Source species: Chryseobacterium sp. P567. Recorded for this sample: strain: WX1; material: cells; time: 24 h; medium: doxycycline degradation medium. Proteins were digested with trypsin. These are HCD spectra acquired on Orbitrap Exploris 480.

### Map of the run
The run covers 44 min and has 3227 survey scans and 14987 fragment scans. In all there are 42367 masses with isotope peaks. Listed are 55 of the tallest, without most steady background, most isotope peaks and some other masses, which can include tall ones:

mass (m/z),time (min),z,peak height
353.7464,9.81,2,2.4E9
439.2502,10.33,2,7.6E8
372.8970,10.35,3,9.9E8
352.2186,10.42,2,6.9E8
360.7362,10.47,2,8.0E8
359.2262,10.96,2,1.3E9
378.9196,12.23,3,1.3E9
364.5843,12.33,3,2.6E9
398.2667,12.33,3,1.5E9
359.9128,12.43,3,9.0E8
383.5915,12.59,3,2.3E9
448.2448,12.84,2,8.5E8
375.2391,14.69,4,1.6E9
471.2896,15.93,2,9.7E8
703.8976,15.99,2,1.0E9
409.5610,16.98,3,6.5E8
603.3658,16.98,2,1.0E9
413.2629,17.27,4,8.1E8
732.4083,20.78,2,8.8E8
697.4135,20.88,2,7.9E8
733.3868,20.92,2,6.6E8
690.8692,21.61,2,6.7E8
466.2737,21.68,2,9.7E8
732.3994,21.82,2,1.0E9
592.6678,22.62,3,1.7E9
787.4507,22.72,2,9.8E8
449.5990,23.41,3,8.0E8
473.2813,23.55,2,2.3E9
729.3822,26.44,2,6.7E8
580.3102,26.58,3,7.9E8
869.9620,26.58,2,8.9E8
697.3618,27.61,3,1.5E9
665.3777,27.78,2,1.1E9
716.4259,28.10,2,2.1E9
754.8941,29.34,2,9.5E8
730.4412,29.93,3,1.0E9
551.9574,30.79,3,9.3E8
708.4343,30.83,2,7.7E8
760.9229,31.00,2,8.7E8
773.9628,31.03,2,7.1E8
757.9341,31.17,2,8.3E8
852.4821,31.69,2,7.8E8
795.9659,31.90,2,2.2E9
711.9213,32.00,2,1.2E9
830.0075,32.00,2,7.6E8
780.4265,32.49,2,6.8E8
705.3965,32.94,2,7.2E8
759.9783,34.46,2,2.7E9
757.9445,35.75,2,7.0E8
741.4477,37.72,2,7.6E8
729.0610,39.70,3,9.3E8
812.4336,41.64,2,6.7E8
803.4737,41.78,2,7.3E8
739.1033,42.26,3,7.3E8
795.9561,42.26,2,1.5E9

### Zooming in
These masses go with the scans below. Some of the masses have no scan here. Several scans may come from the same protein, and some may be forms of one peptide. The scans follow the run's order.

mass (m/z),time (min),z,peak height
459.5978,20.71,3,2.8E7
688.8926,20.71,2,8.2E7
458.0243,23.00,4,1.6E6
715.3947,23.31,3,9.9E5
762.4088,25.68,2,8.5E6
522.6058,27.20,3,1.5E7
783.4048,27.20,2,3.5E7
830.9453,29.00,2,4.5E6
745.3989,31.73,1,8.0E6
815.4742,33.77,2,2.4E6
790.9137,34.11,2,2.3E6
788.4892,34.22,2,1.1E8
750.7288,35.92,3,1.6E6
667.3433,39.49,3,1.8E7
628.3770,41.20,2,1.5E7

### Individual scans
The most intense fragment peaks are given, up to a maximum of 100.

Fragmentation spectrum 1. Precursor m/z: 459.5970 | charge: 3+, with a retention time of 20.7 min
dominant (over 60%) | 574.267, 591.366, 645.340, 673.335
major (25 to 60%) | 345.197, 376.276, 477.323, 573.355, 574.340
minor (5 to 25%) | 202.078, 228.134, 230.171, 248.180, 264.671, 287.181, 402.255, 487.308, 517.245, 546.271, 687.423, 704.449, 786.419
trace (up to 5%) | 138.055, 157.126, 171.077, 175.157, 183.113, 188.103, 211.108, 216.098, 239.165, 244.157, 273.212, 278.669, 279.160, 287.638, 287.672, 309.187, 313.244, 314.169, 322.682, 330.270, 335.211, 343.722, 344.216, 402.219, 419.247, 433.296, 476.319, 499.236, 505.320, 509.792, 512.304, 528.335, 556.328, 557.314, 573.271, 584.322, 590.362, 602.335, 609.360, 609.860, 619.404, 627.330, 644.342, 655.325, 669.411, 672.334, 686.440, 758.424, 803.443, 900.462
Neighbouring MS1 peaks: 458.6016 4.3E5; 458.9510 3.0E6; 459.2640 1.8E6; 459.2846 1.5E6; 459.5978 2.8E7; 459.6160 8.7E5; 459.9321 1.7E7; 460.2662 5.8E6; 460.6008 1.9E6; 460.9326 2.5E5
Peaks accounted for: 376.276 is y1 +K(tmt), 477.323 is y2 +T, 239.165 is y2²⁺, 591.366 is y3 +N, 704.449 is y4 +I, 345.197 is b1 +(tmt)-N(deam), 402.219 is b2 +G, 517.245 is b3 +D, 574.267 is b4 +G, 673.335 is b5 +V, 786.419 is b6 +I, 900.462 is b7 +N, 573.355 is y3-H2O, 574.340 is y3-NH3, 287.181 is y3-H2O²⁺, 287.672 is y3-NH3²⁺, 686.440 is y4-H2O, 687.423 is y4-NH3, 343.722 is y4-H2O²⁺, 344.216 is y4-NH3²⁺, 499.236 is b3-H2O, 655.325 is b5-H2O, 546.271 is a4, 645.340 is a5, 758.424 is a6, 188.103 is internal-NT-CO, 216.098 is internal-NT, 228.134 is internal-IN, 230.171 is whole tag
Leading candidate: (tmt)-N(deam)GDGVINTK(tmt) (99%)

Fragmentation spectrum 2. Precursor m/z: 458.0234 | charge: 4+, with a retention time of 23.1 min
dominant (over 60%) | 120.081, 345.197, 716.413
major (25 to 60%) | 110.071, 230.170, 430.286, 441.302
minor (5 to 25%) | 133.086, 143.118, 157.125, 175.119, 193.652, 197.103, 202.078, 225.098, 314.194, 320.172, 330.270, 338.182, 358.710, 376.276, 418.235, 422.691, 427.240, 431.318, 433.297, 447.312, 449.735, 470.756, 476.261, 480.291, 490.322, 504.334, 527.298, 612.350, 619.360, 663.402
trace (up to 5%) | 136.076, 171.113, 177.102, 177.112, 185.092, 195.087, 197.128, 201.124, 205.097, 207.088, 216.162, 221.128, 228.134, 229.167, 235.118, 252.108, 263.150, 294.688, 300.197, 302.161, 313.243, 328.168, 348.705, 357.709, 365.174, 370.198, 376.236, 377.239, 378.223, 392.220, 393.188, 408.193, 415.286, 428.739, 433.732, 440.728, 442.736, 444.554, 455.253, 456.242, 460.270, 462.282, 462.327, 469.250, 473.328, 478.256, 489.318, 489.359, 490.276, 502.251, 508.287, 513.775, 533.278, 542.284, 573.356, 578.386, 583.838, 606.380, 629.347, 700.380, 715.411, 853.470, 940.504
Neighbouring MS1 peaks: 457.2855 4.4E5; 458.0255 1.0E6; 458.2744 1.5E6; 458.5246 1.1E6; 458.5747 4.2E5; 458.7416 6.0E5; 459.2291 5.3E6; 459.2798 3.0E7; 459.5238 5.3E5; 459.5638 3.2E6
Peaks accounted for: 376.276 is y1 +K(tmt), 433.297 is y2 +G, 504.334 is y3 +A, 619.360 is y4 +D, 716.413 is y5 +P, 358.710 is y5²⁺, 853.470 is y6 +H, 427.240 is y6²⁺, 940.504 is y7 +S, 470.756 is y7²⁺, 527.298 is y8²⁺ +I, 583.838 is y9²⁺ +I, 612.350 is y10²⁺ +G, 606.380 is b3 +K(tmt)TF, 663.402 is b4 +G, 415.286 is y2-H2O, 418.235 is y6-H2O²⁺, 441.302 is b2-H2O, 294.688 is b3-H2O²⁺, 480.291 is b7-NH3²⁺, 330.270 is a1, 431.318 is a2, 578.386 is a3, 143.118 is internal-GI-CO, 171.113 is internal-GI, 177.102 is internal-FG-CO, 197.103 is internal-SH-CO, 201.124 is internal-IS, 205.097 is internal-FG, 207.088 is internal-SH-H2O, 225.098 is internal-SH, 235.118 is internal-HP, 320.172 is internal-ISH-H2O, 338.182 is internal-ISH, 110.071 is imm H, 120.081 is imm F, 230.170 is whole tag
Leading candidate: K(tmt)TFGIISHPDAGK(tmt) (95%)

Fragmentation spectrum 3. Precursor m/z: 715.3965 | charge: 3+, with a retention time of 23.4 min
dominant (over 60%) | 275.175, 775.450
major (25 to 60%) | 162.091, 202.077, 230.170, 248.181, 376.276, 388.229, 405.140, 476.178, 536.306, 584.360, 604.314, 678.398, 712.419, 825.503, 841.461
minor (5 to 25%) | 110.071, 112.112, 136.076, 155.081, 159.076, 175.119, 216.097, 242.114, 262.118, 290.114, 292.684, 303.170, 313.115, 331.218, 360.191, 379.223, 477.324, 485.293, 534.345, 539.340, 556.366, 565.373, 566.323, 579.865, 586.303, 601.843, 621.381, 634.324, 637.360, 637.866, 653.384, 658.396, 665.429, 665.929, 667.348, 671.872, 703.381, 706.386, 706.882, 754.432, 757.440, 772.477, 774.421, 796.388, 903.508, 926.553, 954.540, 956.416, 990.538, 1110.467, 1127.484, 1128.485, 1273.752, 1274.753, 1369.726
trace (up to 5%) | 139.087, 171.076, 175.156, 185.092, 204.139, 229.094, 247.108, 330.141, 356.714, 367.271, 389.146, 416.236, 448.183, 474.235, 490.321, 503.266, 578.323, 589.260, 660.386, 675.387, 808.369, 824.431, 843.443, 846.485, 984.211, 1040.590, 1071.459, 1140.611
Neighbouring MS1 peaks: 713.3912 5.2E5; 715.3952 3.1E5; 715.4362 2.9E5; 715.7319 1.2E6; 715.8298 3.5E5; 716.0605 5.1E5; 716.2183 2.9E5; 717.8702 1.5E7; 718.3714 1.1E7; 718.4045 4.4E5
Peaks accounted for: 376.276 is y1 +K(tmt), 477.324 is y2 +T, 534.345 is y3 +G, 621.381 is y4 +S, 678.398 is y5 +G, 775.450 is y6 +P, 388.229 is y6²⁺, 846.485 is y7 +A, 903.508 is y8 +G, 990.538 is y9 +S, 331.218 is b1 +(tmt)-T, 485.293 is b3 +PG, 584.360 is b4 +V, 712.419 is b5 +Q, 825.503 is b6 +I, 926.553 is b7 +T, 1040.590 is b8 +N, 1369.726 is b12, 660.386 is y5-H2O, 757.440 is y6-H2O, 379.223 is y6-H2O²⁺, 556.366 is a4, 216.097 is internal-SGA, 242.114 is internal-PGS, 330.141 is internal-TNN, 230.170 is whole tag
Leading candidate: (tmt)-TPGVQITNNSGAPGSGTK(tmt) (99%)

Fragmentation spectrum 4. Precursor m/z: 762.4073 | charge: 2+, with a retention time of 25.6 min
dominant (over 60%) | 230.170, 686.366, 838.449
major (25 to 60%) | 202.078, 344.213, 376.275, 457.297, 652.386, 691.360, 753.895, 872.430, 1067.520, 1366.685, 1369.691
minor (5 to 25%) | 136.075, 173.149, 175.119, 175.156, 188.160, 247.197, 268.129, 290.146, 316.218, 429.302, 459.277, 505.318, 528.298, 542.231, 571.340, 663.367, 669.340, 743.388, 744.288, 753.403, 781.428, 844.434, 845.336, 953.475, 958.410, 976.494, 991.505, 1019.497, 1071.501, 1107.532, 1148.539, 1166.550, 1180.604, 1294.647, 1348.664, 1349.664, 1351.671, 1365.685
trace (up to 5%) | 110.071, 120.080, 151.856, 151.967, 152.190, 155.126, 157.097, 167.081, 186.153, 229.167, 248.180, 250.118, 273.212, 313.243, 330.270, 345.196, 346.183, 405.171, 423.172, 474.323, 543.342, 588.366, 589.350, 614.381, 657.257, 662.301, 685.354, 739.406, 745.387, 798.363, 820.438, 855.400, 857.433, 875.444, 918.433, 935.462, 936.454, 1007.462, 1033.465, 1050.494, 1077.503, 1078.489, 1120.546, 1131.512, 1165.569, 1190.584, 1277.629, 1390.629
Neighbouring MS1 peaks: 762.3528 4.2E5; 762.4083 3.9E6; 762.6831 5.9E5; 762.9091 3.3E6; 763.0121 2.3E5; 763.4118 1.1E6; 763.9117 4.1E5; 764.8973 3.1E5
Peaks accounted for: 376.275 is y1 +K(tmt), 505.318 is y2 +E, 652.386 is y3 +F, 781.428 is y4 +E, 838.449 is y5 +G, 953.475 is y6 +D, 1067.520 is y7 +N, 1180.604 is y8 +L, 344.213 is b1 +(tmt)-N, 457.297 is b2 +L, 571.340 is b3 +N, 686.366 is b4 +D, 743.388 is b5 +G, 872.430 is b6 +E, 1019.497 is b7 +F, 1148.539 is b8 +E, 820.438 is y5-H2O, 935.462 is y6-H2O, 936.454 is y6-NH3, 1050.494 is y7-NH3, 669.340 is b4-NH3, 855.400 is b6-NH3, 1131.512 is b8-NH3, 316.218 is a1, 429.302 is a2, 543.342 is a3, 844.434 is a6, 991.505 is a7, 1120.546 is a8, 753.403 is prec-H2O²⁺, 753.895 is prec-NH3²⁺, 120.080 is imm F, 230.170 is whole tag
Leading candidate: (tmt)-NLNDGEFEK(tmt) (99%)

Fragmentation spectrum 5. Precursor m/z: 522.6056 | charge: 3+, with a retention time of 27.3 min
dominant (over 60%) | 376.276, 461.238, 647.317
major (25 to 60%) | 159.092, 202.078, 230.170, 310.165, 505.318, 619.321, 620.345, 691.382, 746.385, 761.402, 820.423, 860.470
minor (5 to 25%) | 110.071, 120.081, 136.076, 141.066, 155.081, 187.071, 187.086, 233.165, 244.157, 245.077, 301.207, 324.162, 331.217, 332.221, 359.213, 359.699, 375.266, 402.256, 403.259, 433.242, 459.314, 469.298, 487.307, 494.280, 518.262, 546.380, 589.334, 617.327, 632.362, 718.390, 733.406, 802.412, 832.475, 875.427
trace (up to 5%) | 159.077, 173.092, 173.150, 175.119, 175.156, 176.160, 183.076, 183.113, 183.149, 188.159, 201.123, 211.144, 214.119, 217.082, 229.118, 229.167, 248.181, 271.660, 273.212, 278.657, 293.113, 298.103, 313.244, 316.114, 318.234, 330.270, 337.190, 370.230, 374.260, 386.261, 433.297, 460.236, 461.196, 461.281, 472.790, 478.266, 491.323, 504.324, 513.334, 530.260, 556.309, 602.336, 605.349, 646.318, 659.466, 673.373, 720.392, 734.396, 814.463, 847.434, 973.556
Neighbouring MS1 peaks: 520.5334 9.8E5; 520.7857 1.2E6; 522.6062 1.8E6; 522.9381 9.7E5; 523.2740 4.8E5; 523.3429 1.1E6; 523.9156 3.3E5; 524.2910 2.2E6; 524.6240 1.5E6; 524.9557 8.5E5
Peaks accounted for: 376.276 is y1 +K(tmt), 505.318 is y2 +E, 620.345 is y3 +D, 691.382 is y4 +A, 820.423 is y5 +E, 301.207 is b1 +(tmt)-A, 461.238 is b2 +C(cam), 647.317 is b3 +W, 746.385 is b4 +V, 875.427 is b5 +E, 487.307 is y2-H2O, 244.157 is y2-H2O²⁺, 602.336 is y3-H2O, 673.373 is y4-H2O, 337.190 is y4-H2O²⁺, 802.412 is y5-H2O, 273.212 is a1, 433.242 is a2, 619.321 is a3, 718.390 is a4, 847.434 is a5, 159.077 is internal-AD-CO, 187.071 is internal-AD, 201.123 is internal-VE-CO, 217.082 is internal-DE-CO, 229.118 is internal-VE, 245.077 is internal-DE, 298.103 is internal-EAD-H2O, 316.114 is internal-EAD, 159.092 is imm W, 230.170 is whole tag
Leading candidate: (tmt)-AC(cam)WVEADEK(tmt) (99%)

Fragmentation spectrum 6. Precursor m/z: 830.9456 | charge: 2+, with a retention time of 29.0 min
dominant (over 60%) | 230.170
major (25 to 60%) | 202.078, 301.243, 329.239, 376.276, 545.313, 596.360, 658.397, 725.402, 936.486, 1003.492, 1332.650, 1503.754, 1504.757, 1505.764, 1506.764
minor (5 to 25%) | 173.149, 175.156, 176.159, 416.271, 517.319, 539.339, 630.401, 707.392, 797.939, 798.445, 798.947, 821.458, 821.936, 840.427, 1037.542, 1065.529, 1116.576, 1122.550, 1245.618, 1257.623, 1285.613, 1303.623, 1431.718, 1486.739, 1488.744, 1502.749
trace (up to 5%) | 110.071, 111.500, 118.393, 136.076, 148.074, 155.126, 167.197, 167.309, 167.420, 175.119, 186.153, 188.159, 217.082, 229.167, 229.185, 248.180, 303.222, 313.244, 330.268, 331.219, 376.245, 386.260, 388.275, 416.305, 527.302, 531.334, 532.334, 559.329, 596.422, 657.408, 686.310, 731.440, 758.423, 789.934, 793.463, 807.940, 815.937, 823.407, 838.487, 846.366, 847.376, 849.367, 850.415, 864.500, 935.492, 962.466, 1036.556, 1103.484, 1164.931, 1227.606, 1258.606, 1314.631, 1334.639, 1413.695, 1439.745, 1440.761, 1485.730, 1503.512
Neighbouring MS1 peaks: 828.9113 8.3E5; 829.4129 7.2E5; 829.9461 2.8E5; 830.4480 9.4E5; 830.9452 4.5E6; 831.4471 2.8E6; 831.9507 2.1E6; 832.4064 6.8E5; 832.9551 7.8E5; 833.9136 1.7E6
Peaks accounted for: 376.276 is y1 +K(tmt), 539.339 is y2 +Y, 596.360 is y3 +G, 725.402 is y4 +E, 840.427 is y5 +D, 1003.492 is y6 +Y, 1116.576 is y7 +I, 1245.618 is y8 +E, 1332.650 is y9 +S, 329.239 is b1 +(tmt)-V, 416.271 is b2 +S, 545.313 is b3 +E, 658.397 is b4 +I, 821.458 is b5 +Y, 936.486 is b6 +D, 1065.529 is b7 +E, 1122.550 is b8 +G, 1285.613 is b9 +Y, 707.392 is y4-H2O, 823.407 is y5-NH3, 1227.606 is y8-H2O, 1314.631 is y9-H2O, 527.302 is b3-H2O, 301.243 is a1, 388.275 is a2, 517.319 is a3, 630.401 is a4, 793.463 is a5, 1257.623 is a9, 821.936 is prec-H2O²⁺, 217.082 is internal-SE, 136.076 is imm Y, 230.170 is whole tag
Leading candidate: (tmt)-VSEIYDEGYK(tmt) (99%)

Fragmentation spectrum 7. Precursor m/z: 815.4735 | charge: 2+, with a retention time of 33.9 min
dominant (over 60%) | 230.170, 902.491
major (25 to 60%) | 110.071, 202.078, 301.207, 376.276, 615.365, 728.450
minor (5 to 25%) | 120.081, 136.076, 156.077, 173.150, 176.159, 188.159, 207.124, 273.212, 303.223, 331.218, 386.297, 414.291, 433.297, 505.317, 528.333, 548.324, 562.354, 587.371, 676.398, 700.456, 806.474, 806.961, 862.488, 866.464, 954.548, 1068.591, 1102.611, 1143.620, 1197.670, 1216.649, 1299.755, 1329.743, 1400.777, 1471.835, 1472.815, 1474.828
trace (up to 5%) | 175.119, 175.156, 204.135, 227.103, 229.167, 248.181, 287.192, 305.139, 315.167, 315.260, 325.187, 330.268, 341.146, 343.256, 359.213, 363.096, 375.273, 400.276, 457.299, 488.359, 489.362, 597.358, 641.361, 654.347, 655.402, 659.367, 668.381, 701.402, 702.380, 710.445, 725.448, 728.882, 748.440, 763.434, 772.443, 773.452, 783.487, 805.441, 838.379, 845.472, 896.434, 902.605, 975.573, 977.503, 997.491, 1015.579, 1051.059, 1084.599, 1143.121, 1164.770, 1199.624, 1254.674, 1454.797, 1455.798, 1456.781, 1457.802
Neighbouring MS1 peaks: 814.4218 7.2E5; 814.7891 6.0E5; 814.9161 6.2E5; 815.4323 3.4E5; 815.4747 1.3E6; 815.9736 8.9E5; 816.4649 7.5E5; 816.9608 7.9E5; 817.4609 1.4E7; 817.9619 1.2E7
Peaks accounted for: 376.276 is y1 +K(tmt), 562.354 is y2 +W, 676.398 is y3 +N, 805.441 is y4 +E, 902.491 is y5 +P, 1015.579 is y6 +L, 1102.611 is y7 +S, 1216.649 is y8 +N, 1329.743 is y9 +I, 301.207 is b1 +(tmt)-A, 414.291 is b2 +I, 528.333 is b3 +N, 615.365 is b4 +S, 728.450 is b5 +L, 954.548 is b7 +PE, 1068.591 is b8 +N, 1254.674 is b9 +W, 659.367 is y3-NH3, 1084.599 is y7-H2O, 1199.624 is y8-NH3, 597.358 is b4-H2O, 710.445 is b5-H2O, 273.212 is a1, 386.297 is a2, 587.371 is a4, 700.456 is a5, 806.474 is prec-H2O²⁺, 806.961 is prec-NH3²⁺, 227.103 is internal-PE, 315.167 is internal-INS, 341.146 is internal-PEN, 230.170 is whole tag
Leading candidate: (tmt)-AINSLPENWK(tmt) (99%)

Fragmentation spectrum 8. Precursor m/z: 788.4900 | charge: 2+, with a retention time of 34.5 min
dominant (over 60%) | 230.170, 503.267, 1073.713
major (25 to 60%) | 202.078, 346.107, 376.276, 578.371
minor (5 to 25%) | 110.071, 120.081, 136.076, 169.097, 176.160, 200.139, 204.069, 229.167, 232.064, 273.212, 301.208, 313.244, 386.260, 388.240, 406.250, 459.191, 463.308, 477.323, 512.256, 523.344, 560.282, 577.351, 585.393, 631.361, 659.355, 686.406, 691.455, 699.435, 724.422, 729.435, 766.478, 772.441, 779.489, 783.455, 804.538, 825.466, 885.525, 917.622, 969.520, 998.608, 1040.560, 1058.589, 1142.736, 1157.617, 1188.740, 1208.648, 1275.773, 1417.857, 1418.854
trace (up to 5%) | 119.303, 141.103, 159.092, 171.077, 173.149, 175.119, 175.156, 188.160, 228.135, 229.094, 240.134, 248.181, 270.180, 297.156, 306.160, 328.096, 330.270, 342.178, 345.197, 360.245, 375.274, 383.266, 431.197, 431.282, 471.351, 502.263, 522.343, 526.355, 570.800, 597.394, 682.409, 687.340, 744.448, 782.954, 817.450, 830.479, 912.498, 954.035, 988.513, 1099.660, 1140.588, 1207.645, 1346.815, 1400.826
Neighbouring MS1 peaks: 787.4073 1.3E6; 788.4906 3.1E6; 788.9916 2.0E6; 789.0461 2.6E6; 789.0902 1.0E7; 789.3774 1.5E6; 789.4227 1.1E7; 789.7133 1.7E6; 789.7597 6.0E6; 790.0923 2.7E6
Peaks accounted for: 376.276 is y1 +K(tmt), 477.323 is y2 +T, 578.371 is y3 +T, 691.455 is y4 +I, 804.538 is y5 +L, 917.622 is y6 +I, 1073.713 is y8 +GV, 1188.740 is y9 +N(deam), 1275.773 is y10 +S, 301.208 is b1 +(tmt)-A, 388.240 is b2 +S, 503.267 is b3 +N(deam), 560.282 is b4 +G, 659.355 is b5 +V, 772.441 is b6 +I, 885.525 is b7 +L, 998.608 is b8 +I, 1099.660 is b9 +T, 273.212 is a1, 360.245 is a2, 631.361 is a5, 744.448 is a6, 779.489 is prec-H2O²⁺, 270.180 is internal-GVI, 383.266 is internal-GVIL, 230.170 is whole tag
Leading candidate: (tmt)-ASN(deam)GVILITTK(tmt) (99%)

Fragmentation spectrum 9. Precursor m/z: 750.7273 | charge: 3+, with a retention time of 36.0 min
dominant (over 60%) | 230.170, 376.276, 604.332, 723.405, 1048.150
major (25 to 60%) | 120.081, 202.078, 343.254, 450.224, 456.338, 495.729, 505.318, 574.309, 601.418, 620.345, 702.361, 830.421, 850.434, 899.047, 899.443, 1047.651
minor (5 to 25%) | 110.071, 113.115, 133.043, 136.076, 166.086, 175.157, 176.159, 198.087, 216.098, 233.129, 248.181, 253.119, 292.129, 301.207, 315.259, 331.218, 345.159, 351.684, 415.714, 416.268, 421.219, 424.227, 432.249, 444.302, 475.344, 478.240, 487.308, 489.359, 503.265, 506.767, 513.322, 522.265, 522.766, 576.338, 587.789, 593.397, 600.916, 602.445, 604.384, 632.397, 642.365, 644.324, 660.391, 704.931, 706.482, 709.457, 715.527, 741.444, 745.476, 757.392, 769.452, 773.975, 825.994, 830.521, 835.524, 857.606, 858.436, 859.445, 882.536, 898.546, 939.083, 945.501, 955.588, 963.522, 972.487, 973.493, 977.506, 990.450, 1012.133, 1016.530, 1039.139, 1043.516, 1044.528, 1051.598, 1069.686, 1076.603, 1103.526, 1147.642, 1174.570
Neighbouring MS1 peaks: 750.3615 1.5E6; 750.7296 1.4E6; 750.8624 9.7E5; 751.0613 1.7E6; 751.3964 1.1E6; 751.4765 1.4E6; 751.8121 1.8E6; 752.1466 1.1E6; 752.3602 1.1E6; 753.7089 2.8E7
Peaks accounted for: 376.276 is y1 +K(tmt), 505.318 is y2 +E, 620.345 is y3 +N(deam), 850.434 is y5 +TE, 963.522 is y6 +L, 1076.603 is y7 +L, 1147.642 is y8 +A, 301.207 is b1 +(tmt)-A, 503.265 is b3 +DS, 574.309 is b4 +A, 702.361 is b5 +Q, 830.421 is b6 +Q, 990.450 is b7 +C(cam), 1103.526 is b8 +I, 1174.570 is b9 +A, 487.308 is y2-H2O, 945.501 is y6-H2O, 345.159 is internal-C(cam)IA, 133.043 is imm C(cam), 230.170 is whole tag
Leading candidate: (tmt)-ADSAQQC(cam)IALLTEN(deam)EK(tmt) (99%)

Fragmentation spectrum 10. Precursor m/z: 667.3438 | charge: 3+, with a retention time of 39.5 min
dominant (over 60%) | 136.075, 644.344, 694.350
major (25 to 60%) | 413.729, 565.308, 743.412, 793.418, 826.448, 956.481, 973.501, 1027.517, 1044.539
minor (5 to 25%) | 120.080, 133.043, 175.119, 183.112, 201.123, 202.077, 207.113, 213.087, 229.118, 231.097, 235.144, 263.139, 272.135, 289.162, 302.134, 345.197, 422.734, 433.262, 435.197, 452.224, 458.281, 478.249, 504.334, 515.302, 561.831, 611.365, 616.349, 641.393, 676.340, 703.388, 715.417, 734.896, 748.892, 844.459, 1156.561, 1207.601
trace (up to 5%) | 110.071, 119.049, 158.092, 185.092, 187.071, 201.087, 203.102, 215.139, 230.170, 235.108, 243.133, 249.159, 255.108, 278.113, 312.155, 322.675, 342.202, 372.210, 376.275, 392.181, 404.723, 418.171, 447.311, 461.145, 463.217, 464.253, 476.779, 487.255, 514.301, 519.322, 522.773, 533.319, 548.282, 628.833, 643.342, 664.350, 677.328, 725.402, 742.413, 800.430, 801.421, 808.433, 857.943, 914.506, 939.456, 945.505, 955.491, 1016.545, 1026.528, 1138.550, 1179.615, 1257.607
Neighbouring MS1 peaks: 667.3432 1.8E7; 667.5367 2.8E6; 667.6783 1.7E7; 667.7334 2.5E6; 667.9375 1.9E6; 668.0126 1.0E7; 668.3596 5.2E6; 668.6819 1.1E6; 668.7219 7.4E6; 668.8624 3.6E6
Peaks accounted for: 175.119 is y1 +R, 289.162 is y2 +N, 452.224 is y3 +Y, 565.308 is y4 +I, 694.350 is y5 +E, 793.418 is y6 +V, 956.481 is y7 +Y, 1027.517 is y8 +A, 1156.561 is y9 +E, 1257.607 is y10 +T, 345.197 is b1 +(tmt)-D, 458.281 is b2 +L, 515.302 is b3 +G, 644.344 is b4 +E, 743.412 is b5 +V, 844.459 is b6 +T, 973.501 is b7 +E, 1044.539 is b8 +A, 1207.601 is b9 +Y, 158.092 is y1-NH3, 272.135 is y2-NH3, 435.197 is y3-NH3, 548.282 is y4-NH3, 676.340 is y5-H2O, 677.328 is y5-NH3, 939.456 is y7-NH3, 1138.550 is y9-H2O, 725.402 is b5-H2O, 826.448 is b6-H2O, 955.491 is b7-H2O, 1026.528 is b8-H2O, 616.349 is a4, 715.417 is a5, 945.505 is a7, 1016.545 is a8, 183.112 is internal-VT-H2O, 187.071 is internal-GE, 201.087 is internal-EA, 201.123 is internal-VT, 203.102 is internal-TE-CO, 207.113 is internal-AY-CO, 213.087 is internal-TE-H2O, 215.139 is internal-EI-CO, 229.118 is internal-EV, 231.097 is internal-TE, 235.108 is internal-AY, 235.144 is internal-YV-CO, 243.133 is internal-EI, 263.139 is internal-YV, 278.113 is internal-YN, 302.134 is internal-TEA, 342.202 is internal-VEI, 392.181 is internal-YVE, 463.217 is internal-EAYV, 136.075 is imm Y, 230.170 is whole tag
Leading candidate: (tmt)-DLGEVTEAYVEIYNR (99%)

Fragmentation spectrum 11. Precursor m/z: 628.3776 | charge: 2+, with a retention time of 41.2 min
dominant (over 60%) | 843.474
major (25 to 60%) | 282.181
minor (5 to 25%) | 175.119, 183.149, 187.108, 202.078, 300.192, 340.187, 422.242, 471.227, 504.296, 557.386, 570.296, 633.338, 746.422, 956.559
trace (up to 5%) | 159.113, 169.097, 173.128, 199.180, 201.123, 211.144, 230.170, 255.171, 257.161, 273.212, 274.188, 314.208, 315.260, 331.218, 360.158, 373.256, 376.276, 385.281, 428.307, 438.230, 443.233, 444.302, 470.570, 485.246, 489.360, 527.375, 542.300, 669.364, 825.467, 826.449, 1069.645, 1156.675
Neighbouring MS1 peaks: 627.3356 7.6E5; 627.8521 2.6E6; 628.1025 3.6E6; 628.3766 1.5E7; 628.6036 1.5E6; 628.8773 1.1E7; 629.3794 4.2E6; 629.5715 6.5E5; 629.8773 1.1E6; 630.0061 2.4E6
Peaks accounted for: 175.119 is y1 +R, 274.188 is y2 +V, 373.256 is y3 +V, 504.296 is y4 +M, 633.338 is y5 +E, 746.422 is y6 +L, 843.474 is y7 +P, 422.242 is y7²⁺, 956.559 is y8 +I, 1069.645 is y9 +I, 1156.675 is y10 +S, 187.108 is b2 +VS, 300.192 is b3 +I, 257.161 is y2-NH3, 825.467 is y7-H2O, 826.449 is y7-NH3, 169.097 is b2-H2O, 282.181 is b3-H2O, 159.113 is a2, 173.128 is internal-SI-CO, 183.149 is internal-IP-CO, 201.123 is internal-SI, 211.144 is internal-IP, 314.208 is internal-SII, 340.187 is internal-PLE, 360.158 is internal-EMV, 471.227 is internal-PLEM, 570.296 is internal-PLEMV, 669.364 is internal-PLEMVV
Leading candidate: VSIIPLEMVVR (99%)

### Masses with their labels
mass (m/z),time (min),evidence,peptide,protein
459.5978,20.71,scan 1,(tmt)-N(deam)GDGVINTK(tmt),SusC/RagA family TonB-linked outer membrane protein (A0A4U8VJA6)
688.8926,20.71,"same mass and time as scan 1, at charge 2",(tmt)-N(deam)GDGVINTK(tmt),SusC/RagA family TonB-linked outer membrane protein (A0A4U8VJA6)
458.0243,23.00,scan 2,K(tmt)TFGIISHPDAGK(tmt),prfC
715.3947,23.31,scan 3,(tmt)-TPGVQITNNSGAPGSGTK(tmt),SusC/RagA family TonB-linked outer membrane protein (A0A4U8VJA6)
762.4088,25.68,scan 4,(tmt)-NLNDGEFEK(tmt),Phosphoribosylformylglycinamidine synthase (A0A411DIW3)
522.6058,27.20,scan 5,(tmt)-AC(cam)WVEADEK(tmt),prfC
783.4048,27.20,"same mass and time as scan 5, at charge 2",(tmt)-AC(cam)WVEADEK(tmt),prfC
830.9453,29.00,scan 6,(tmt)-VSEIYDEGYK(tmt),Phosphoribosylformylglycinamidine synthase (A0A411DIW3)
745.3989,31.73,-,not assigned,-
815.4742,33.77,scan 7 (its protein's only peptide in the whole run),(tmt)-AINSLPENWK(tmt),SDR family NAD(P)-dependent oxidoreductase (A0A411DS69) (rests on one peptide)
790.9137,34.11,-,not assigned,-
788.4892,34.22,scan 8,(tmt)-ASN(deam)GVILITTK(tmt),SusC/RagA family TonB-linked outer membrane protein (A0A4U8VJA6)
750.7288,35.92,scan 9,(tmt)-ADSAQQC(cam)IALLTEN(deam)EK(tmt),Phosphoribosylformylglycinamidine synthase (A0A411DIW3)
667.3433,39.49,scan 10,(tmt)-DLGEVTEAYVEIYNR,purC
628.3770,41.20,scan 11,VSIIPLEMVVR,purC

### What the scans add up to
- Scans 1, 3 and 8: 3 peptides of SusC/RagA family TonB-linked outer membrane protein (EG352_00080, A0A4U8VJA6, Chryseobacterium indologenes). These scans cover residues 78-95, 158-168 and 758-766 of its 919 residues.
- Scans 2 and 5: 2 peptides of Peptide chain release factor 3 (prfC, A0A411DLG4, Chryseobacterium indologenes). These scans cover residues 12-24 and 469-477 of its 531 residues.
- Scans 4, 6 and 9: 3 peptides of Phosphoribosylformylglycinamidine synthase (EU348_03130, A0A411DIW3, Chryseobacterium indologenes). These scans cover residues 46-54, 92-107 and 397-406 of its 1231 residues.
- Scans 10 and 11: 2 peptides of Phosphoribosylaminoimidazole-succinocarboxamide synthase (purC, A0A5R9PVF7, Chryseobacterium indologenes). These scans cover residues 85-95 and 219-233 of its 240 residues.